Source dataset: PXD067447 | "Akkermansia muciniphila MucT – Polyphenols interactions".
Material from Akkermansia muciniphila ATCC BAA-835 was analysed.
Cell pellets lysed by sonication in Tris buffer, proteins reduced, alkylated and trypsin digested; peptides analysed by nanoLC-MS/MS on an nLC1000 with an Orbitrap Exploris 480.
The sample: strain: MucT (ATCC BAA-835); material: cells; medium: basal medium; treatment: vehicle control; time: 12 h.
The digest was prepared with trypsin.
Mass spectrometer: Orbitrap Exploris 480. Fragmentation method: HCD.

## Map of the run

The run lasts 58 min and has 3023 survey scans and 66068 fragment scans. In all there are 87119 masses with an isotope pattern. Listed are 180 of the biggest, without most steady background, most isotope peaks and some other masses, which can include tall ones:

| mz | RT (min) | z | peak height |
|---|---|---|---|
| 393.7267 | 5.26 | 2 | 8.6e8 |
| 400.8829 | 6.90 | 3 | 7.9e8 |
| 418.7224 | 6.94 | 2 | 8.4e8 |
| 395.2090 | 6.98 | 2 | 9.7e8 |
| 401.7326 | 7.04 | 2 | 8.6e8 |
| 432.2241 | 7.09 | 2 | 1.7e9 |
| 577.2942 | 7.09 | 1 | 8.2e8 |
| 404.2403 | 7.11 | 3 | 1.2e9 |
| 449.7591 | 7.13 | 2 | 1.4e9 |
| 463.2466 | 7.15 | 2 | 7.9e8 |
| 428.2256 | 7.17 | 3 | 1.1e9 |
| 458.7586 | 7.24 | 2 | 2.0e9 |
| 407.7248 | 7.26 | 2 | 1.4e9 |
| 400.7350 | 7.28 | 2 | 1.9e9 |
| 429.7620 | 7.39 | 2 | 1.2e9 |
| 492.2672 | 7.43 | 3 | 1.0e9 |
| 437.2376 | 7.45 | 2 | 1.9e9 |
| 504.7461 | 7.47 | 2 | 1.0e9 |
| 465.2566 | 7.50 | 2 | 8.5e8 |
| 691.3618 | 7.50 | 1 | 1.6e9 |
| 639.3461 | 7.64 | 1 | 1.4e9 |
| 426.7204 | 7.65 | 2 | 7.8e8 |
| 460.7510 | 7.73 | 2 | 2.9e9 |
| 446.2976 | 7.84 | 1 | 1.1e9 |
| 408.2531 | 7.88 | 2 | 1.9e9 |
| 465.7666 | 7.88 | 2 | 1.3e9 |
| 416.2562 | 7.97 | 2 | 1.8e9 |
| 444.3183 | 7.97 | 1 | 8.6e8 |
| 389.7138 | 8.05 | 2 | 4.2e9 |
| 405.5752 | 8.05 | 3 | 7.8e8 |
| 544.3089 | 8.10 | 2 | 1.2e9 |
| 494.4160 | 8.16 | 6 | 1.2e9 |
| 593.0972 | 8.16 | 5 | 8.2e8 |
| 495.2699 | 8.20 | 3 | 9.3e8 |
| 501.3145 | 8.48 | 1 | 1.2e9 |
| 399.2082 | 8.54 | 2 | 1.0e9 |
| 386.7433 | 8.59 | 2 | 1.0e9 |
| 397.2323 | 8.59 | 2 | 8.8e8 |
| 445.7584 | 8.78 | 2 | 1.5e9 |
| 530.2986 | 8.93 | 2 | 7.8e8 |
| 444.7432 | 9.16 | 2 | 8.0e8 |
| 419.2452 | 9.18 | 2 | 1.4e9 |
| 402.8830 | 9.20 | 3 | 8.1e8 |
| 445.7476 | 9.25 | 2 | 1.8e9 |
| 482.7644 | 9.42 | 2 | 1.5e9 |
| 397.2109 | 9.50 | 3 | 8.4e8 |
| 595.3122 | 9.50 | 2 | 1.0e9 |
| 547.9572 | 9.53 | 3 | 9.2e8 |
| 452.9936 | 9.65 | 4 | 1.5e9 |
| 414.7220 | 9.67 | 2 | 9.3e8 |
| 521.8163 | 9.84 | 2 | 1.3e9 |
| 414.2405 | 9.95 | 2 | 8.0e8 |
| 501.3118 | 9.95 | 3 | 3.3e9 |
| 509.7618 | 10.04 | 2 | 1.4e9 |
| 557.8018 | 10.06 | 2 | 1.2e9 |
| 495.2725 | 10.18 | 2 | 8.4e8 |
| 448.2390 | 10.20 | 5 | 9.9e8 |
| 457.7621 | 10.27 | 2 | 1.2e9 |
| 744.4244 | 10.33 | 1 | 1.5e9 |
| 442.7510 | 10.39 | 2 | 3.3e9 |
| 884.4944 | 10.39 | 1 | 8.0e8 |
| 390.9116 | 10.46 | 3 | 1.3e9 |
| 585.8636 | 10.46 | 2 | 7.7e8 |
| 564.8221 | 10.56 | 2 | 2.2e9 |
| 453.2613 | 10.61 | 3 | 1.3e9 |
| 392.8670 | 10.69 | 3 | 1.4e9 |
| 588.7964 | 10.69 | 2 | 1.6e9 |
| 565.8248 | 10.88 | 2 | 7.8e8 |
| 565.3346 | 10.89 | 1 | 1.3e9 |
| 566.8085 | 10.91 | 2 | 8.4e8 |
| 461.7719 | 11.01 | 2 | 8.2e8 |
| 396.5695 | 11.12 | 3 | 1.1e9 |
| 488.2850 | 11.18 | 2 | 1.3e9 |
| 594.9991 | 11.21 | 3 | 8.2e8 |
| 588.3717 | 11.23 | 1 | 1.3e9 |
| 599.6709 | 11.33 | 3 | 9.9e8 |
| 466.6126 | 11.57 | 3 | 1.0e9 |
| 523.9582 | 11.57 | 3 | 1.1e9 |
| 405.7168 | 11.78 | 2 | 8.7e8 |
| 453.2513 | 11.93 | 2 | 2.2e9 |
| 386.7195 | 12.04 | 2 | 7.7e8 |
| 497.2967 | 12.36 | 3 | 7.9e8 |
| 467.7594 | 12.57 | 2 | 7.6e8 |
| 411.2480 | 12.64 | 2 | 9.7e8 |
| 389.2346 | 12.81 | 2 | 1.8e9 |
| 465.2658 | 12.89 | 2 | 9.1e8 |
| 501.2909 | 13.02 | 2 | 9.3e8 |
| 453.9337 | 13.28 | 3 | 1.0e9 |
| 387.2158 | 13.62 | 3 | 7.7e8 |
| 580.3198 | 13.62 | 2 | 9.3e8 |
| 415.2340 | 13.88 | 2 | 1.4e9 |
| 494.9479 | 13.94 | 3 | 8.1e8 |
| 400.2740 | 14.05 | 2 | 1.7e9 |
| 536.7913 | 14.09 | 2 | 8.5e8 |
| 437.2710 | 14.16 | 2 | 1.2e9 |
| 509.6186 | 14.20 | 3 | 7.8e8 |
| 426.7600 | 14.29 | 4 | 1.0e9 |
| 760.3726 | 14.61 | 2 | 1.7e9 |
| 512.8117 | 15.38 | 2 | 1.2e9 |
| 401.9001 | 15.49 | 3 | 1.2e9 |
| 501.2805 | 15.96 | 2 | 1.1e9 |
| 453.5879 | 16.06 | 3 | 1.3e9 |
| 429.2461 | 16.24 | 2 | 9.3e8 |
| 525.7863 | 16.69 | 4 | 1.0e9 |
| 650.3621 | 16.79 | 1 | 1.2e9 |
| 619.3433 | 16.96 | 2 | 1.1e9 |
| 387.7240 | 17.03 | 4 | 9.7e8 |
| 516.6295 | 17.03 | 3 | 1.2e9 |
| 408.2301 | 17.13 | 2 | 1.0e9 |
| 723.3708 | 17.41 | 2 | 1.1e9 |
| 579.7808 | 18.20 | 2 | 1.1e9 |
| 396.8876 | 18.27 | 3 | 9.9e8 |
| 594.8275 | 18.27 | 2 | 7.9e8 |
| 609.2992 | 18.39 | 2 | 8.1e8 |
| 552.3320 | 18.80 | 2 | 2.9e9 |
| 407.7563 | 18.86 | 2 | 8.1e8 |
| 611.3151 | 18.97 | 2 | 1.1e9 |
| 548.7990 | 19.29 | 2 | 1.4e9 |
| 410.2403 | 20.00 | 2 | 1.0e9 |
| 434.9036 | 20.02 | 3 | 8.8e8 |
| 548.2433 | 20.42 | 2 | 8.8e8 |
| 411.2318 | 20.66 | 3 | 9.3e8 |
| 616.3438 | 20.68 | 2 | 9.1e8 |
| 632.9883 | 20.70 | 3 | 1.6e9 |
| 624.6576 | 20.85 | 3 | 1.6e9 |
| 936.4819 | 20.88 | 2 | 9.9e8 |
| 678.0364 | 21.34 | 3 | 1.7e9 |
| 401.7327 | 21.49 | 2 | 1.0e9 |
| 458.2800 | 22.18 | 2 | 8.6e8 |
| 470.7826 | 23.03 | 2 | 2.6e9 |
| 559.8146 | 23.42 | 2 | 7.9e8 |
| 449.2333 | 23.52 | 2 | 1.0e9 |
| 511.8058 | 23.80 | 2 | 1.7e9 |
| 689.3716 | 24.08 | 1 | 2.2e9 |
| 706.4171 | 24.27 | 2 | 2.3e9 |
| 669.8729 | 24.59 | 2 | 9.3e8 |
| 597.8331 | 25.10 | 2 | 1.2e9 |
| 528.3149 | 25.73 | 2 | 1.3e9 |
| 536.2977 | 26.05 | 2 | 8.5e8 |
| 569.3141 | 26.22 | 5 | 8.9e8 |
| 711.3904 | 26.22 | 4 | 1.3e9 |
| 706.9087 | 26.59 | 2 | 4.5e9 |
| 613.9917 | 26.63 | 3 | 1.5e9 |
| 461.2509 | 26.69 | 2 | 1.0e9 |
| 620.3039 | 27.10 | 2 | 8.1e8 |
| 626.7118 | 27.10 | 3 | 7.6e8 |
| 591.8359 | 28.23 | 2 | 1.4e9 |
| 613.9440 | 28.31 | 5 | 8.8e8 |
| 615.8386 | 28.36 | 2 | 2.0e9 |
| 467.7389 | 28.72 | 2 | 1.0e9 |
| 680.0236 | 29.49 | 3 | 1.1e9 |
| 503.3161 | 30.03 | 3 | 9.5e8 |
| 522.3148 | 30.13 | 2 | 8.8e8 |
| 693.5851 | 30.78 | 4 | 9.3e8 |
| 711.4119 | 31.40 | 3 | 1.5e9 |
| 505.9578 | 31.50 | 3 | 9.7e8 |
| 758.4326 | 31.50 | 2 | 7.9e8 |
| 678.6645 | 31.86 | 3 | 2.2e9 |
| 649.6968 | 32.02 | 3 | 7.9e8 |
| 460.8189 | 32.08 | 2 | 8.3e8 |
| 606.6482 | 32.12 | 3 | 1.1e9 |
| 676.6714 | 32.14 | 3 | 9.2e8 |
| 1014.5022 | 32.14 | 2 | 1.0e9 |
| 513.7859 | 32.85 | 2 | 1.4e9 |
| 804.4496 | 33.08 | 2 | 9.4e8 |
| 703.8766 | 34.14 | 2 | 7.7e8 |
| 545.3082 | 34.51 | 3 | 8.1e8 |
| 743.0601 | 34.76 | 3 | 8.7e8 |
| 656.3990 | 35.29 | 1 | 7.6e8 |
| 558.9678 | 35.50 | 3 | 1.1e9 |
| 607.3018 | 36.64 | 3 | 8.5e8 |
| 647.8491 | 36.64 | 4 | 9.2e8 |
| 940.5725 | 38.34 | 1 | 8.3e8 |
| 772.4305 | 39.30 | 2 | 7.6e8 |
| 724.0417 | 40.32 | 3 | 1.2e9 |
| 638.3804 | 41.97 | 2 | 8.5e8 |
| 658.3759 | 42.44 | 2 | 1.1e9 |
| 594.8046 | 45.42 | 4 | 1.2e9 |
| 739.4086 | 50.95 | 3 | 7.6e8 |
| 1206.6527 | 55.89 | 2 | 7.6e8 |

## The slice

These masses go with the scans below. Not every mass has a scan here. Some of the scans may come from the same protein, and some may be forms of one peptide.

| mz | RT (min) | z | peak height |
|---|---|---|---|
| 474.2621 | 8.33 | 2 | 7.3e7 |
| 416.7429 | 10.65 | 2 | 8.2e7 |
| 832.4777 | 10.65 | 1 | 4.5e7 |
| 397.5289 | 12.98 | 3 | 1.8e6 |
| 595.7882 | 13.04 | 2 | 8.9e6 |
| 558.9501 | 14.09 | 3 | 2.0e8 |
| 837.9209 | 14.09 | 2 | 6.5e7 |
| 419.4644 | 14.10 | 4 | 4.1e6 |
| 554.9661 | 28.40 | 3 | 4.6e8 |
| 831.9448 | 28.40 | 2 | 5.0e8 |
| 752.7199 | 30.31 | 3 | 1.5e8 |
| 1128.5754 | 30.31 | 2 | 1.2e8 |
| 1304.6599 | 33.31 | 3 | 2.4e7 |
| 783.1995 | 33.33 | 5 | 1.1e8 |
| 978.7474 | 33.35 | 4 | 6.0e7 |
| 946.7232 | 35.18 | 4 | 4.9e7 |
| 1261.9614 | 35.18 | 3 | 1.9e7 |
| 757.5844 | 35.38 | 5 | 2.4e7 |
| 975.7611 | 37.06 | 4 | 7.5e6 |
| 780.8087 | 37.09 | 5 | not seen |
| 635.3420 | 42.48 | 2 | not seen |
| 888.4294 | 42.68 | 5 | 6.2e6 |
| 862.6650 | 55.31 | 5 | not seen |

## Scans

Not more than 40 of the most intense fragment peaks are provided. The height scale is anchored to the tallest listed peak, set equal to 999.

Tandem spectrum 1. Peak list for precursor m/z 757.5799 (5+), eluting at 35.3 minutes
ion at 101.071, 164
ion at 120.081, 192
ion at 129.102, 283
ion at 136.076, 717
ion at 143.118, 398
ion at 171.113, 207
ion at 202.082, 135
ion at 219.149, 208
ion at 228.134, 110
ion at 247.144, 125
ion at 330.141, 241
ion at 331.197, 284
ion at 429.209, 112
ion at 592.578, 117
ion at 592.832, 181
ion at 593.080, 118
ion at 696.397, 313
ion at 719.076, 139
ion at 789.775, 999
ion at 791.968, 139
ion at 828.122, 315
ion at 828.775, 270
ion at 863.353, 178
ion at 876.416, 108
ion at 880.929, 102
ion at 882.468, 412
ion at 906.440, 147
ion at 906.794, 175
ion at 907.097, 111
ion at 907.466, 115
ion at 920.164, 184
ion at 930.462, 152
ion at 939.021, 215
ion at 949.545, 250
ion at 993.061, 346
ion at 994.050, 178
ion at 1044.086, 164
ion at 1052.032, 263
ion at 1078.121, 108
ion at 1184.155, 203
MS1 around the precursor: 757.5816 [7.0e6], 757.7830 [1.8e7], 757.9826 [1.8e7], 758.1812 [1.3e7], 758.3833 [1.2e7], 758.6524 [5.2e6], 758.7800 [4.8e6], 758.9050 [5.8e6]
What each peak is:
m/z 331.197: y3 +PSK
m/z 876.416: y8
m/z 1052.032: y19²⁺
m/z 906.440: y25³⁺
m/z 202.082: b2 +SN
m/z 330.141: b3 +Q
m/z 429.209: b4 +V
m/z 129.102: y1-H2O
m/z 101.071: Q immonium
m/z 120.081: F immonium
m/z 136.076: Y immonium
Peptide call: SNQVFVYTKPGMDITPTVMKELNKDAPEGFDPSK (prob. 60%)
Source protein: Outer membrane chaperone Skp (OmpH) (Amuc_0405, B2UND1), if the peptide is right

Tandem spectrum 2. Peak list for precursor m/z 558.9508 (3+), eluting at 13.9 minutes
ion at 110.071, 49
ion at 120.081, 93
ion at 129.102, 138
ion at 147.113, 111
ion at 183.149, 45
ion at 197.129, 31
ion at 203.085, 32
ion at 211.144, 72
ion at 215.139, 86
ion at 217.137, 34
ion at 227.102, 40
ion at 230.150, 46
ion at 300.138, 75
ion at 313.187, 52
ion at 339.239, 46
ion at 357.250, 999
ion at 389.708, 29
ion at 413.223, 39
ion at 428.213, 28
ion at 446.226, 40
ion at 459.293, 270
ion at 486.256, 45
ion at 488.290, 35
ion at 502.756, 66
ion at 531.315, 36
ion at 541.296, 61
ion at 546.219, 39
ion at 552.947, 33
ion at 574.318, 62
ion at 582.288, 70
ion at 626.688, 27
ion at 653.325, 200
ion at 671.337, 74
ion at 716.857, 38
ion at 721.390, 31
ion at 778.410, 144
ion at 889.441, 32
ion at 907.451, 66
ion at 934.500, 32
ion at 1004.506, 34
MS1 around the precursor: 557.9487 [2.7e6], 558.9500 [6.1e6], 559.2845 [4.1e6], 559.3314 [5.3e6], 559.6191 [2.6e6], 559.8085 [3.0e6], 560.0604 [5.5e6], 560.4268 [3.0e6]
What each peak is:
m/z 147.113: y1 +K
m/z 459.293: y4 +PSK
m/z 230.150: y4²⁺
m/z 574.318: y5 +D
m/z 721.390: y6 +F
m/z 778.410: y7 +G
m/z 389.708: y7²⁺
m/z 907.451: y8 +E
m/z 1004.506: y9 +P
m/z 502.756: y9²⁺
m/z 716.857: y13²⁺
m/z 671.337: b6
m/z 129.102: y1-H2O
m/z 889.441: y8-H2O
m/z 582.288: b5-H2O
m/z 653.325: b6-H2O
m/z 215.139: a2
m/z 552.947: precursor-H2O³⁺
m/z 227.102: internal-PE
m/z 313.187: internal-PSK
m/z 428.213: internal-DPSK
m/z 546.219: internal-PEGFD
m/z 120.081: F immonium
Peptide call: ELNKDAPEGFDPSKK (prob. 99%)
Source protein: Outer membrane chaperone Skp (OmpH) (Amuc_0405, B2UND1)

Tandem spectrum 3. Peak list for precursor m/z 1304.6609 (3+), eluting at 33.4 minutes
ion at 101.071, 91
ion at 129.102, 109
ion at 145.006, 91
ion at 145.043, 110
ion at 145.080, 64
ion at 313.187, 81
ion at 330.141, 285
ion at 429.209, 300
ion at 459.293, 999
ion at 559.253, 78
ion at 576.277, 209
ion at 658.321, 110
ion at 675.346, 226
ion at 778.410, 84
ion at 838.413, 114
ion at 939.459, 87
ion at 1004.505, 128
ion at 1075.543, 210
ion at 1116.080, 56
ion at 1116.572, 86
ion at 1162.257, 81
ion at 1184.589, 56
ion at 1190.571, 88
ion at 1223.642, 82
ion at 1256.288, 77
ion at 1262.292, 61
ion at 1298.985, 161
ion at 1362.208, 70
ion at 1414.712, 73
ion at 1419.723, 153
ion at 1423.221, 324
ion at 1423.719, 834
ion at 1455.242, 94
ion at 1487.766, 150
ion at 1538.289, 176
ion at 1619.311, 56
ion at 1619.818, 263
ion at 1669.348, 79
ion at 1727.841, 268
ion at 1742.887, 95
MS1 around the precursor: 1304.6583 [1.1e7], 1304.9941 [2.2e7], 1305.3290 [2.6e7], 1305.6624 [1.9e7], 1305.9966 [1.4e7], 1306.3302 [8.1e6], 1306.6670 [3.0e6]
Against scan 2, the neutral mass is about 2237.13 Da heavier. The peaks in common include scan 2's y4, y7 and y9.
What each peak is:
m/z 459.293: y4
m/z 778.410: y7 +GFD
m/z 1004.505: y9 +PE
m/z 1075.543: y10 +A
m/z 1190.571: y11 +D
m/z 1116.080: y20²⁺
m/z 1423.221: y26²⁺
m/z 1619.311: y29²⁺ +YTK
m/z 330.141: b3 +SNQ
m/z 429.209: b4 +V
m/z 576.277: b5 +F
m/z 675.346: b6 +V
m/z 838.413: b7 +Y
m/z 939.459: b8 +T
m/z 129.102: y1-H2O
m/z 559.253: b5-NH3
m/z 658.321: b6-NH3
m/z 1298.985: precursor-NH3³⁺
m/z 313.187: internal-PSK
m/z 101.071: Q immonium
m/z 1116.572: y20²⁺ M+1
m/z 1423.719: y26²⁺ M+1
Peptide call: SNQVFVYTKPGMDITPTVMKELNKDAPEGFDPSKK (prob. 90%)
Source protein: Outer membrane chaperone Skp (OmpH) (Amuc_0405, B2UND1)

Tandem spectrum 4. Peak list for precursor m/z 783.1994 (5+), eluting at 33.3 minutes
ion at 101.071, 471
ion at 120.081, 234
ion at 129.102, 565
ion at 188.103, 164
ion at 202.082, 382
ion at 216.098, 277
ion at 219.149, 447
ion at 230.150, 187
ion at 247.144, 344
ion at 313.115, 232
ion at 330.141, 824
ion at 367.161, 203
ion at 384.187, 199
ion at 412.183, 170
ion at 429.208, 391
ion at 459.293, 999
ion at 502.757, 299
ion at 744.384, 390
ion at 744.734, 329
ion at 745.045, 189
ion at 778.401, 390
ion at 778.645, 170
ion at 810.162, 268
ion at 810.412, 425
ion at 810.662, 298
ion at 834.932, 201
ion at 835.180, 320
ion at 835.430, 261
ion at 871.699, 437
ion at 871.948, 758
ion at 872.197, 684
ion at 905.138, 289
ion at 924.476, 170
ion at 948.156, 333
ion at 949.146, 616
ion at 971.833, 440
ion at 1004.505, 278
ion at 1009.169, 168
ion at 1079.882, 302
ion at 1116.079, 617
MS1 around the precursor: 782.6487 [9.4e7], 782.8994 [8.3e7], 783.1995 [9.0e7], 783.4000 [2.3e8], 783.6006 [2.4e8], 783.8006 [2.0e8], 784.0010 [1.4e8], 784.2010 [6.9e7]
Same neutral mass as scan 3, in a different charge state and at about the same time. Shared peaks include that scan's b3, b4, y4, y9 and y20²⁺.
What each peak is:
m/z 459.293: y4
m/z 230.150: y4²⁺
m/z 1004.505: y9
m/z 502.757: y9²⁺
m/z 1116.079: y20²⁺
m/z 744.384: y20³⁺
m/z 949.146: y26³⁺
m/z 1079.882: y29³⁺ +YTK
m/z 202.082: b2 +SN
m/z 330.141: b3 +Q
m/z 429.208: b4 +V
m/z 129.102: y1-H2O
m/z 313.115: b3-NH3
m/z 412.183: b4-NH3
m/z 219.149: internal-VF-CO
m/z 247.144: internal-VF
m/z 101.071: Q immonium
m/z 120.081: F immonium
Peptide call: SNQVFVYTKPGMDITPTVMKELNKDAPEGFDPSKK (prob. 90%)
Source protein: Outer membrane chaperone Skp (OmpH) (Amuc_0405, B2UND1)

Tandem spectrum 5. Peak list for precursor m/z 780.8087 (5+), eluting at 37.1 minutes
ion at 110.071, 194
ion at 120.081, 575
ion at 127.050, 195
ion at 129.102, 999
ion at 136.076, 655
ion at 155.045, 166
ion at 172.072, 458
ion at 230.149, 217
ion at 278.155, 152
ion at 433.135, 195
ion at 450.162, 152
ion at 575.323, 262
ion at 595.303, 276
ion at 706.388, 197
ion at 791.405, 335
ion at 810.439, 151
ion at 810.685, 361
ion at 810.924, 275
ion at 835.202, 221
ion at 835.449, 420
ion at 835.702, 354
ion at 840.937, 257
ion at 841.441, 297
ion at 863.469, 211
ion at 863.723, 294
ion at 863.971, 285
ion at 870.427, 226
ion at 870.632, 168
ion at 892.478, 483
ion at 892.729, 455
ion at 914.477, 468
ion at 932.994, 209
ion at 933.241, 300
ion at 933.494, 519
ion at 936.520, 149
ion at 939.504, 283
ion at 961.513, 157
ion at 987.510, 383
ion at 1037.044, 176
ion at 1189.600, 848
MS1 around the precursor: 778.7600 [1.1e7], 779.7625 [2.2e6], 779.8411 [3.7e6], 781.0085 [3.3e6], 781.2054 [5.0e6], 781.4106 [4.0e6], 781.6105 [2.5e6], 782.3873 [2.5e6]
What each peak is:
m/z 278.155: y2 +MK
m/z 575.323: y5 +PTV
m/z 1189.600: y11
m/z 595.303: y11²⁺
m/z 791.405: y14²⁺ +YTK
m/z 840.937: y15²⁺ +V
m/z 914.477: y16²⁺ +F
m/z 961.513: y26³⁺
m/z 172.072: b2 +GN
m/z 450.162: b4 +YD
m/z 987.510: b18²⁺
m/z 1037.044: b19²⁺ +V
m/z 129.102: y1-H2O
m/z 155.045: b2-NH3
m/z 433.135: b4-NH3
m/z 230.149: internal-TK
m/z 120.081: F immonium
m/z 136.076: Y immonium
m/z 841.441: y15²⁺ M+1
Peptide call: GNYDLVLDKSAQALRSNQVFVYTKPGMDITPTVMK (prob. 90%)
Source protein: Outer membrane chaperone Skp (OmpH) (Amuc_0405, B2UND1)

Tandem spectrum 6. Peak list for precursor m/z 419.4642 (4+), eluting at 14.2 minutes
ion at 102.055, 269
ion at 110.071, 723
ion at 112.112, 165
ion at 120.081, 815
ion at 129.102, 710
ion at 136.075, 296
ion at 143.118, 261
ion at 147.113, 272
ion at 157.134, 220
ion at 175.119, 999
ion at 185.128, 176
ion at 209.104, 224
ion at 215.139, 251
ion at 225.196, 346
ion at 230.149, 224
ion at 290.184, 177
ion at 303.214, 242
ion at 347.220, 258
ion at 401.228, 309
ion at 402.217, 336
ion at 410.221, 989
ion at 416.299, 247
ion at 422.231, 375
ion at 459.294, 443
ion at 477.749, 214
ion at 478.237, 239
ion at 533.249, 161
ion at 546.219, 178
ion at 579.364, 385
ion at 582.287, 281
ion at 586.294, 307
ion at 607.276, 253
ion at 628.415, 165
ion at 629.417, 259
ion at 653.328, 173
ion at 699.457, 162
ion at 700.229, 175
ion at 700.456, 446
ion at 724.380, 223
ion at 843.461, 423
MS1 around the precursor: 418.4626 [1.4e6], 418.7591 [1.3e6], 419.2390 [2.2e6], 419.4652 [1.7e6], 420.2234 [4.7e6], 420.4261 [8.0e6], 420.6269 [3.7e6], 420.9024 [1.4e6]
Same neutral mass as scan 2, in a different charge state and at about the same time. Shared peaks include that scan's y1, y4 and y4²⁺.
What each peak is:
m/z 147.113: y1 +K
m/z 459.294: y4 +PSK
m/z 230.149: y4²⁺
m/z 478.237: y13³⁺
m/z 129.102: y1-H2O
m/z 582.287: b5-H2O
m/z 653.328: b6-H2O
m/z 102.055: a1
m/z 215.139: a2
m/z 546.219: internal-PEGFD
m/z 120.081: F immonium
Peptide call: ELNKDAPEGFDPSKK (prob. 60%)
Source protein: Outer membrane chaperone Skp (OmpH) (Amuc_0405, B2UND1), if the peptide is right

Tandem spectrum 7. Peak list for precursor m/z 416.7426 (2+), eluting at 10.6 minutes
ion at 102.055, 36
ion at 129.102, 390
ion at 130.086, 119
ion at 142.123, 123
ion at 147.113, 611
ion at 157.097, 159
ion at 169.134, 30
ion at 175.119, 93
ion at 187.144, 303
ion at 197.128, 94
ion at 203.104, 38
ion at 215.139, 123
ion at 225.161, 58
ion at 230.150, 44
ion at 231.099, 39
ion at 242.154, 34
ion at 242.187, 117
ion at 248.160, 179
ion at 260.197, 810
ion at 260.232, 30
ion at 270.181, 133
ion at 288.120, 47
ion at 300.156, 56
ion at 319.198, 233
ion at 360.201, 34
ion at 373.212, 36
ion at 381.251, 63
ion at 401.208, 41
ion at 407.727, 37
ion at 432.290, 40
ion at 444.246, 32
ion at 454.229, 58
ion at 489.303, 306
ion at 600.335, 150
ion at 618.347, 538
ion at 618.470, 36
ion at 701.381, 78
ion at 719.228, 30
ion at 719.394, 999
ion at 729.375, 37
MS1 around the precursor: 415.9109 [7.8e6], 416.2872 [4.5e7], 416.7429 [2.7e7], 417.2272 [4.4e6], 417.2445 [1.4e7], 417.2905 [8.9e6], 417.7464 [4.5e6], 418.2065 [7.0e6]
What each peak is:
m/z 147.113: y1 +K
m/z 248.160: y2 +T
m/z 319.198: y3 +A
m/z 489.303: y5 +GI
m/z 618.347: y6 +E
m/z 719.394: y7 +T
m/z 360.201: y7²⁺
m/z 215.139: b2 +IT
m/z 129.102: y1-H2O
m/z 130.086: y1-NH3
m/z 230.150: y2-H2O
m/z 600.335: y6-H2O
m/z 701.381: y7-H2O
m/z 197.128: b2-H2O
m/z 187.144: a2
m/z 203.104: internal-TE-CO
m/z 231.099: internal-TE
m/z 288.120: internal-TEG
m/z 300.156: internal-EGI
m/z 102.055: E immonium
Peptide call: ITEGIATK (prob. 99%)
Source protein: Outer membrane chaperone Skp (OmpH) (Amuc_0405, B2UND1)

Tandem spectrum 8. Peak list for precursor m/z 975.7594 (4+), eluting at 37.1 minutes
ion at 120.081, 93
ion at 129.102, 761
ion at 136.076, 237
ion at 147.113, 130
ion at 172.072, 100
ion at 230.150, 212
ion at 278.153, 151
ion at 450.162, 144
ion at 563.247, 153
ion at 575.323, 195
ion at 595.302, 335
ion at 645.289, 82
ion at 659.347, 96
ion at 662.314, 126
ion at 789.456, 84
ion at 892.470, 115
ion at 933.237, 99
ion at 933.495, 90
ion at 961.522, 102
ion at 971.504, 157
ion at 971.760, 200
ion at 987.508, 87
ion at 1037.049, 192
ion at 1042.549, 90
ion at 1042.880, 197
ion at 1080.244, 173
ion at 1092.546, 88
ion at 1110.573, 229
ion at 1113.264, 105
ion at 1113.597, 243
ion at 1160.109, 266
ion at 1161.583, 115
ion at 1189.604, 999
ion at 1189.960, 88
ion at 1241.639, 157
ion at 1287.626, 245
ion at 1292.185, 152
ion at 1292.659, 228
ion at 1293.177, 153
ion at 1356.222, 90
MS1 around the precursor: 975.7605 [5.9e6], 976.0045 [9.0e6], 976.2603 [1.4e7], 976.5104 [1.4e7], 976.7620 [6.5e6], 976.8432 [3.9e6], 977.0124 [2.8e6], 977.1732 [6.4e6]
The same neutral mass as scan 5, at another charge and at about the same time. Recurring here: that scan's b2, b4, b18²⁺, b19²⁺, y2, y5, y11 and y11²⁺.
What each peak is:
m/z 147.113: y1 +K
m/z 278.153: y2 +M
m/z 575.323: y5 +PTV
m/z 789.456: y7 +IT
m/z 1092.546: y10 +GMD
m/z 1189.604: y11 +P
m/z 595.302: y11²⁺
m/z 659.347: y12²⁺ +K
m/z 1042.549: y28³⁺
m/z 1080.244: y29³⁺ +L
m/z 1113.264: y30³⁺ +V
m/z 172.072: b2 +GN
m/z 450.162: b4 +YD
m/z 563.247: b5 +L
m/z 662.314: b6 +V
m/z 987.508: b18²⁺
m/z 1037.049: b19²⁺ +V
m/z 1110.573: b20²⁺ +F
m/z 1160.109: b21²⁺ +V
m/z 1241.639: b22²⁺ +Y
m/z 1356.222: b24²⁺ +TK
m/z 129.102: y1-H2O
m/z 645.289: b6-NH3
m/z 1287.626: b12-NH3
m/z 971.504: precursor-NH3⁴⁺
m/z 230.150: internal-TK
m/z 120.081: F immonium
m/z 136.076: Y immonium
m/z 971.760: precursor-NH3⁴⁺ M+1
m/z 1042.880: y28³⁺ M+1
m/z 1113.597: y30³⁺ M+1
Peptide call: GNYDLVLDKSAQALRSNQVFVYTKPGMDITPTVMK (prob. 99%)
Source protein: Outer membrane chaperone Skp (OmpH) (Amuc_0405, B2UND1)

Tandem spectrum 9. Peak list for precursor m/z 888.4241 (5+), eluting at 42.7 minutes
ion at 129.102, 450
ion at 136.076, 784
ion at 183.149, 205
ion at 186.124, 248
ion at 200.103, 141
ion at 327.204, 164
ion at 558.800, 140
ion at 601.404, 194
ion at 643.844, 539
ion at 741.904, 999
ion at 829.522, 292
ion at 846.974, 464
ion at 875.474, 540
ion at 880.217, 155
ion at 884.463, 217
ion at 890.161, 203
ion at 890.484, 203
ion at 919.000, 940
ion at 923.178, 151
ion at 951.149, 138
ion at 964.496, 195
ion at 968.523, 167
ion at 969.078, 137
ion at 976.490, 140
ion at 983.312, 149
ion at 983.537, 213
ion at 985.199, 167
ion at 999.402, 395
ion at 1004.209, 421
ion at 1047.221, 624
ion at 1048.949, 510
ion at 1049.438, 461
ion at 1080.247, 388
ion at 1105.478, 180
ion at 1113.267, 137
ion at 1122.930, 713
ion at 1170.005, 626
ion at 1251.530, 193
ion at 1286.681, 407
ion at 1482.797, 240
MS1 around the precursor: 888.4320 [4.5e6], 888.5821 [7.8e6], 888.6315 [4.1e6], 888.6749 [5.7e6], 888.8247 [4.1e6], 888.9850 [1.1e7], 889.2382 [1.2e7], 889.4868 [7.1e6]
What each peak is:
m/z 1286.681: y11
m/z 643.844: y11²⁺
m/z 1482.797: y13 +PV
m/z 741.904: y13²⁺
m/z 846.974: y15²⁺ +PI
m/z 875.474: y16²⁺ +G
m/z 919.000: y17²⁺ +S
m/z 968.523: y18²⁺ +V
m/z 999.402: b17²⁺
m/z 1048.949: b18²⁺ +V
m/z 1105.478: b19²⁺ +L
m/z 1170.005: b20²⁺ +E
m/z 1251.530: b21²⁺ +Y
m/z 129.102: y1-H2O
m/z 136.076: Y immonium
Peptide call: SENHYAEFSECSMKPQEVLEYVSGPIPVPEEGEVLVRMK via the M+1 peak (prob. 90%)
Source protein: enoyl-[acyl-carrier-protein] reductase (Amuc_1190, B2URD0)

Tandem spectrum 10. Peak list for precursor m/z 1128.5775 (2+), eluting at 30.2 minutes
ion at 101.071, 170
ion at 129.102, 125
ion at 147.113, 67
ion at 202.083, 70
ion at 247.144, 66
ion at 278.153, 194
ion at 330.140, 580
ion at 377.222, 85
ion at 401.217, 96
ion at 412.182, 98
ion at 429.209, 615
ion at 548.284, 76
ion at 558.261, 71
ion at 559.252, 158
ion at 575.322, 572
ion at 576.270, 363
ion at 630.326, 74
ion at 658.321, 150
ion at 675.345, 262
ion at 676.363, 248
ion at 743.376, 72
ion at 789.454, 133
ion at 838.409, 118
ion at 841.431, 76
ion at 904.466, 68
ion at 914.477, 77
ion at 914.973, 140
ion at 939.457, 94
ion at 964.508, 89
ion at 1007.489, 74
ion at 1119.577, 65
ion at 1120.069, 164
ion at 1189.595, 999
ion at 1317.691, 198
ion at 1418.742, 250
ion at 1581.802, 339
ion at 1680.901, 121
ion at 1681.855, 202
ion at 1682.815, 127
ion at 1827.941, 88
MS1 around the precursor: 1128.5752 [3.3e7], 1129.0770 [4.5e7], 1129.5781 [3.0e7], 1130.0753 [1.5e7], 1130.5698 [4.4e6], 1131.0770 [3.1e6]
Compared with scan 5, this peptide measures about 1643.87 Da lighter. Recurring here: scan 5's y2, y5, y11 and y16²⁺.
What each peak is:
m/z 147.113: y1 +K
m/z 278.153: y2 +M
m/z 377.222: y3 +V
m/z 575.322: y5 +PT
m/z 676.363: y6 +T
m/z 789.454: y7 +I
m/z 1189.595: y11
m/z 1317.691: y12 +K
m/z 1418.742: y13 +T
m/z 1581.802: y14 +Y
m/z 1827.941: y16 +FV
m/z 914.477: y16²⁺
m/z 202.083: b2 +SN
m/z 330.140: b3 +Q
m/z 429.209: b4 +V
m/z 675.345: b6 +FV
m/z 838.409: b7 +Y
m/z 939.457: b8 +T
m/z 129.102: y1-H2O
m/z 412.182: b4-NH3
m/z 558.261: b5-H2O
m/z 559.252: b5-NH3
m/z 658.321: b6-NH3
m/z 401.217: a4
m/z 1119.577: precursor-H2O²⁺
m/z 1120.069: precursor-NH3²⁺
m/z 247.144: internal-VF
m/z 101.071: Q immonium
m/z 914.973: y16²⁺ M+1
Peptide call: SNQVFVYTKPGMDITPTVMK (prob. 99%)
Source protein: Outer membrane chaperone Skp (OmpH) (Amuc_0405, B2UND1)

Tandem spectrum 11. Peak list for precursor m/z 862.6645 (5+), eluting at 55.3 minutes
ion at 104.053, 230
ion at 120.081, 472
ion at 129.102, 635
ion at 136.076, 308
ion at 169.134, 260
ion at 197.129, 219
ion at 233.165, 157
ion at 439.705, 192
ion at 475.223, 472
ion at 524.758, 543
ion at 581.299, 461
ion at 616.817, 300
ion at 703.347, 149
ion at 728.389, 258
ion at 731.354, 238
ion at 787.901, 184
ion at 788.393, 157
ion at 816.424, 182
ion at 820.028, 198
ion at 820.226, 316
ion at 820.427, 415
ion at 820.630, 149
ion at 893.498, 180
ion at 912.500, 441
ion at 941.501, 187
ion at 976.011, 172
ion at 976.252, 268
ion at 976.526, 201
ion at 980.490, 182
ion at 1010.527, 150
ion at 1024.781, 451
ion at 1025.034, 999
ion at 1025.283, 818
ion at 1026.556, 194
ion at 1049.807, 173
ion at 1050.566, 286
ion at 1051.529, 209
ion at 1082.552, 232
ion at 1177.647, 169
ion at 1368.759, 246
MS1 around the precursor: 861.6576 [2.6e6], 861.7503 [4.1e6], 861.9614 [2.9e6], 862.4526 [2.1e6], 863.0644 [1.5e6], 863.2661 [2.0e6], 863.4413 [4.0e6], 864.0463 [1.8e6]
What each peak is: none made
Peptide call: none found

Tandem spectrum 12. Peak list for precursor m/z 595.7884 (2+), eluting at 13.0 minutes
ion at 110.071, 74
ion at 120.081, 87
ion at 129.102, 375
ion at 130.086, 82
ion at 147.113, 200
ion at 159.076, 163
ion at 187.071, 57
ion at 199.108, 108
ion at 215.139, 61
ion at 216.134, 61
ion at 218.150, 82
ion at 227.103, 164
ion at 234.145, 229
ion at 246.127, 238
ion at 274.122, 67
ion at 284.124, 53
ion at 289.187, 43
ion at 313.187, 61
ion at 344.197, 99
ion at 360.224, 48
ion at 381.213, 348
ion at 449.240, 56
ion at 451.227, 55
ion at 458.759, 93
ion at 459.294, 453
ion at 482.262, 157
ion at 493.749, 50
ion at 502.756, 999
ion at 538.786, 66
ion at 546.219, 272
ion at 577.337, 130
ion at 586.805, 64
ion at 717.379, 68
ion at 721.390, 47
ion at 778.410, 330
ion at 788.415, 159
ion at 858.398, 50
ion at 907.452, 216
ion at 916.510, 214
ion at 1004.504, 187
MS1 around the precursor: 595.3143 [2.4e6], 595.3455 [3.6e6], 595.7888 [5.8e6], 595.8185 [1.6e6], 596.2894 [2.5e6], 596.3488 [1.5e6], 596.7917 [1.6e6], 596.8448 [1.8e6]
Against scan 2, this peptide measures about 484.27 Da lighter. Shared peaks include scan 2's y1, y4, y6, y7, y8, y9 and y9²⁺. Moved by the same mass: that scan's b6 to 187.071 (b2 here).
What each peak is:
m/z 147.113: y1 +K
m/z 459.294: y4 +PSK
m/z 721.390: y6 +FD
m/z 778.410: y7 +G
m/z 907.452: y8 +E
m/z 1004.504: y9 +P
m/z 502.756: y9²⁺
m/z 187.071: b2 +DA
m/z 284.124: b3 +P
m/z 129.102: y1-H2O
m/z 130.086: y1-NH3
m/z 493.749: y9-H2O²⁺
m/z 159.076: a2
m/z 199.108: internal-PE-CO
m/z 216.134: internal-SK
m/z 227.103: internal-PE
m/z 313.187: internal-PSK
m/z 546.219: internal-PEGFD
m/z 120.081: F immonium
Peptide call: DAPEGFDPSKK (prob. 98%)
Source protein: Outer membrane chaperone Skp (OmpH) (Amuc_0405, B2UND1)

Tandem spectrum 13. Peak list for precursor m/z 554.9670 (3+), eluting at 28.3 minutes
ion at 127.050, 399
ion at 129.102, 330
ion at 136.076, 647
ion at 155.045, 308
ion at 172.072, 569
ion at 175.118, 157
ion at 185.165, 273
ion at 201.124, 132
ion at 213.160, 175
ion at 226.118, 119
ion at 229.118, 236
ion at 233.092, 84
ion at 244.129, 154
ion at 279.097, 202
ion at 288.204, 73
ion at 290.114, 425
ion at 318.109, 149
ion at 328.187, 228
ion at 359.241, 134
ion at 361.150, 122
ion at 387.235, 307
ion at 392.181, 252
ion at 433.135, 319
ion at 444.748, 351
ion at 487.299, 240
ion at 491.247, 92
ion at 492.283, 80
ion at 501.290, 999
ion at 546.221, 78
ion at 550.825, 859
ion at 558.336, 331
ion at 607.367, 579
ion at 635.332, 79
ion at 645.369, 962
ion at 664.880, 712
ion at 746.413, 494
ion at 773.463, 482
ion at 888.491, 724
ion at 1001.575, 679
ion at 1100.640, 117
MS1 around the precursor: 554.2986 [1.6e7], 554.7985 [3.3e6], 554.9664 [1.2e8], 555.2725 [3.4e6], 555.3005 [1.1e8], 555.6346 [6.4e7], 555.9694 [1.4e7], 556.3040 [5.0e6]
What each peak is:
m/z 175.118: y1 +R
m/z 288.204: y2 +L
m/z 359.241: y3 +A
m/z 487.299: y4 +Q
m/z 558.336: y5 +A
m/z 645.369: y6 +S
m/z 773.463: y7 +K
m/z 387.235: y7²⁺
m/z 888.491: y8 +D
m/z 444.748: y8²⁺
m/z 1001.575: y9 +L
m/z 501.290: y9²⁺
m/z 1100.640: y10 +V
m/z 550.825: y10²⁺
m/z 607.367: y11²⁺ +L
m/z 664.880: y12²⁺ +D
m/z 746.413: y13²⁺ +Y
m/z 172.072: b2 +GN
m/z 492.283: y9-H2O²⁺
m/z 155.045: b2-NH3
m/z 318.109: b3-NH3
m/z 433.135: b4-NH3
m/z 546.221: b5-NH3
m/z 185.165: internal-LV-CO
m/z 201.124: internal-DL-CO
m/z 213.160: internal-LV
m/z 229.118: internal-DL
m/z 244.129: internal-DK
m/z 279.097: internal-YD
m/z 328.187: internal-DLV
m/z 392.181: internal-YDL
m/z 491.247: internal-YDLV
m/z 136.076: Y immonium
Peptide call: GNYDLVLDKSAQALR (prob. 99%)
Source protein: Outer membrane chaperone Skp (OmpH) (Amuc_0405, B2UND1)

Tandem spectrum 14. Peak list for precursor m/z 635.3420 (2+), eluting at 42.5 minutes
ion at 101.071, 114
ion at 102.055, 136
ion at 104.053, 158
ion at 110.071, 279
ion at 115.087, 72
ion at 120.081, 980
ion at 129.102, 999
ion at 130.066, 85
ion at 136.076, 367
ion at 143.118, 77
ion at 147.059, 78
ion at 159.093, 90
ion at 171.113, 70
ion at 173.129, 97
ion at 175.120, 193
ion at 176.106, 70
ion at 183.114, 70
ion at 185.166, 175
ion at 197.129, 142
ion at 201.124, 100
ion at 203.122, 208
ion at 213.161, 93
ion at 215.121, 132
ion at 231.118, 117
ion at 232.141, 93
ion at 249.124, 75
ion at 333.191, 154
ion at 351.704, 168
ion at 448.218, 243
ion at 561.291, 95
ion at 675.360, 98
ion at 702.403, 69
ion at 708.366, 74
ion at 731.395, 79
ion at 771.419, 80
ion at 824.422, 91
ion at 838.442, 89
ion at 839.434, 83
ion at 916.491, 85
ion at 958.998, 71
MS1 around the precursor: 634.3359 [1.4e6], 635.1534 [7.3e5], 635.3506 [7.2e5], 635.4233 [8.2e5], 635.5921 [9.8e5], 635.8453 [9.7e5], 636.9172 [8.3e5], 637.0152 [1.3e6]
What each peak is: none made
Peptide call: no peptide assigned

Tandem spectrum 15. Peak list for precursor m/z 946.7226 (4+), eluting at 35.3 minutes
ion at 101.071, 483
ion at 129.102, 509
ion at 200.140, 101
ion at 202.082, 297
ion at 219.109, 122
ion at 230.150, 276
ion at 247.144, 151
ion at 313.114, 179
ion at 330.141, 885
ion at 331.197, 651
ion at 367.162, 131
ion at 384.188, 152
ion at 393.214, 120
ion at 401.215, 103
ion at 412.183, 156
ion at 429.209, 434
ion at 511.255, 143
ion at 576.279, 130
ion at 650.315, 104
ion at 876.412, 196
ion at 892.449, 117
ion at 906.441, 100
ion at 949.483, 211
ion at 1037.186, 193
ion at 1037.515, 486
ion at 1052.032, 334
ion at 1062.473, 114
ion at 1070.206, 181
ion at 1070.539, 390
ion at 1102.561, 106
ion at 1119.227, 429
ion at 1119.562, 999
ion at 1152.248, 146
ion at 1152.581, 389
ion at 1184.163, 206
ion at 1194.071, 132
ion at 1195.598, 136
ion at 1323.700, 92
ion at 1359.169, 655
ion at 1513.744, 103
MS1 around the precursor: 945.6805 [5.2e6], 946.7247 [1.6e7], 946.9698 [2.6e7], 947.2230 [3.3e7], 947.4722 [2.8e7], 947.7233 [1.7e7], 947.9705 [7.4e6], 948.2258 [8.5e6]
Relative to scan 4, this peptide measures about 128.10 Da lighter. The peaks in common include scan 4's b2, b3 and b4. Shifted by that mass, divided by the ion's charge: that scan's y4 to 331.197 (y3 here), y9 to 876.412 (y8 here), y20²⁺ to 1052.032 (y19²⁺ here), y26³⁺ to 906.441 (y25³⁺ here), y29³⁺ to 1037.186 (y28³⁺ here).
What each peak is:
m/z 331.197: y3 +PSK
m/z 650.315: y6 +GFD
m/z 876.412: y8 +PE
m/z 1062.473: y10 +DA
m/z 1052.032: y19²⁺
m/z 1102.561: y20²⁺ +T
m/z 1359.169: y25²⁺
m/z 906.441: y25³⁺
m/z 1037.186: y28³⁺ +YTK
m/z 1070.206: y29³⁺ +V
m/z 1119.227: y30³⁺ +F
m/z 1152.248: y31³⁺ +V
m/z 202.082: b2 +SN
m/z 330.141: b3 +Q
m/z 429.209: b4 +V
m/z 576.279: b5 +F
m/z 1119.562: b20²⁺
m/z 129.102: y1-H2O
m/z 313.114: b3-NH3
m/z 412.183: b4-NH3
m/z 401.215: a4
m/z 230.150: internal-TK
m/z 247.144: internal-VF
m/z 393.214: internal-YTK
m/z 511.255: internal-FVYT
m/z 101.071: Q immonium
m/z 1037.515: y28³⁺ M+1
m/z 1070.539: y29³⁺ M+1
m/z 1152.581: y31³⁺ M+1
Peptide call: SNQVFVYTKPGMDITPTVMKELNKDAPEGFDPSK (prob. 90%)
Source protein: Outer membrane chaperone Skp (OmpH) (Amuc_0405, B2UND1)

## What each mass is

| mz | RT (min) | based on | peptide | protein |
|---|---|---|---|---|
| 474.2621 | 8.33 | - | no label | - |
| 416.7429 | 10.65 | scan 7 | ITEGIATK | Outer membrane chaperone Skp (OmpH) (B2UND1) |
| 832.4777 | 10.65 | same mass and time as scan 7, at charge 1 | ITEGIATK | Outer membrane chaperone Skp (OmpH) (B2UND1) |
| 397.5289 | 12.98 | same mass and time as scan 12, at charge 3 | DAPEGFDPSKK | Outer membrane chaperone Skp (OmpH) (B2UND1) |
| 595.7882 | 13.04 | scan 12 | DAPEGFDPSKK | Outer membrane chaperone Skp (OmpH) (B2UND1) |
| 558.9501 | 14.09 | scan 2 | ELNKDAPEGFDPSKK | Outer membrane chaperone Skp (OmpH) (B2UND1) |
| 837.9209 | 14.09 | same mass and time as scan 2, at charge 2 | ELNKDAPEGFDPSKK | Outer membrane chaperone Skp (OmpH) (B2UND1) |
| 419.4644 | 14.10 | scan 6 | ELNKDAPEGFDPSKK (uncertain) | Outer membrane chaperone Skp (OmpH) (B2UND1), if the peptide is right |
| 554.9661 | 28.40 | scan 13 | GNYDLVLDKSAQALR | Outer membrane chaperone Skp (OmpH) (B2UND1) |
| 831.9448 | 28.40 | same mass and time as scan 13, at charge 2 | GNYDLVLDKSAQALR | Outer membrane chaperone Skp (OmpH) (B2UND1) |
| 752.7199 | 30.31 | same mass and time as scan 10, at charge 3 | SNQVFVYTKPGMDITPTVMK | Outer membrane chaperone Skp (OmpH) (B2UND1) |
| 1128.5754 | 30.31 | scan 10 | SNQVFVYTKPGMDITPTVMK | Outer membrane chaperone Skp (OmpH) (B2UND1) |
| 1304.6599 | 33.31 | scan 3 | SNQVFVYTKPGMDITPTVMKELNKDAPEGFDPSKK | Outer membrane chaperone Skp (OmpH) (B2UND1) |
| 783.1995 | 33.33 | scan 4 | SNQVFVYTKPGMDITPTVMKELNKDAPEGFDPSKK | Outer membrane chaperone Skp (OmpH) (B2UND1) |
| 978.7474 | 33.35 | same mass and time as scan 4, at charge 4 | SNQVFVYTKPGMDITPTVMKELNKDAPEGFDPSKK | Outer membrane chaperone Skp (OmpH) (B2UND1) |
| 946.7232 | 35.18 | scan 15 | SNQVFVYTKPGMDITPTVMKELNKDAPEGFDPSK | Outer membrane chaperone Skp (OmpH) (B2UND1) |
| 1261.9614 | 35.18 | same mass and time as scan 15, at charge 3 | SNQVFVYTKPGMDITPTVMKELNKDAPEGFDPSK | Outer membrane chaperone Skp (OmpH) (B2UND1) |
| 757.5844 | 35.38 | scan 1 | SNQVFVYTKPGMDITPTVMKELNKDAPEGFDPSK (uncertain) | Outer membrane chaperone Skp (OmpH) (B2UND1), if the peptide is right |
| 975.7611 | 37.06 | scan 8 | GNYDLVLDKSAQALRSNQVFVYTKPGMDITPTVMK | Outer membrane chaperone Skp (OmpH) (B2UND1) |
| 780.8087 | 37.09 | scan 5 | GNYDLVLDKSAQALRSNQVFVYTKPGMDITPTVMK | Outer membrane chaperone Skp (OmpH) (B2UND1) |
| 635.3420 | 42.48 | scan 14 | no label | - |
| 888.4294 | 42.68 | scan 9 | SENHYAEFSECSMKPQEVLEYVSGPIPVPEEGEVLVRMK via the M+1 peak | enoyl-[acyl-carrier-protein] reductase (B2URD0) |
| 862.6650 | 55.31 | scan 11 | no label | - |

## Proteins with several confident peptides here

- Scans 2, 3, 4, 5, 7, 8, 10, 12, 13 and 15: 8 peptides of Outer membrane chaperone Skp (OmpH) (Amuc_0405, B2UND1). These scans cover residues 140-197 of its 211 residues. Scans 1 and 6 may belong here too.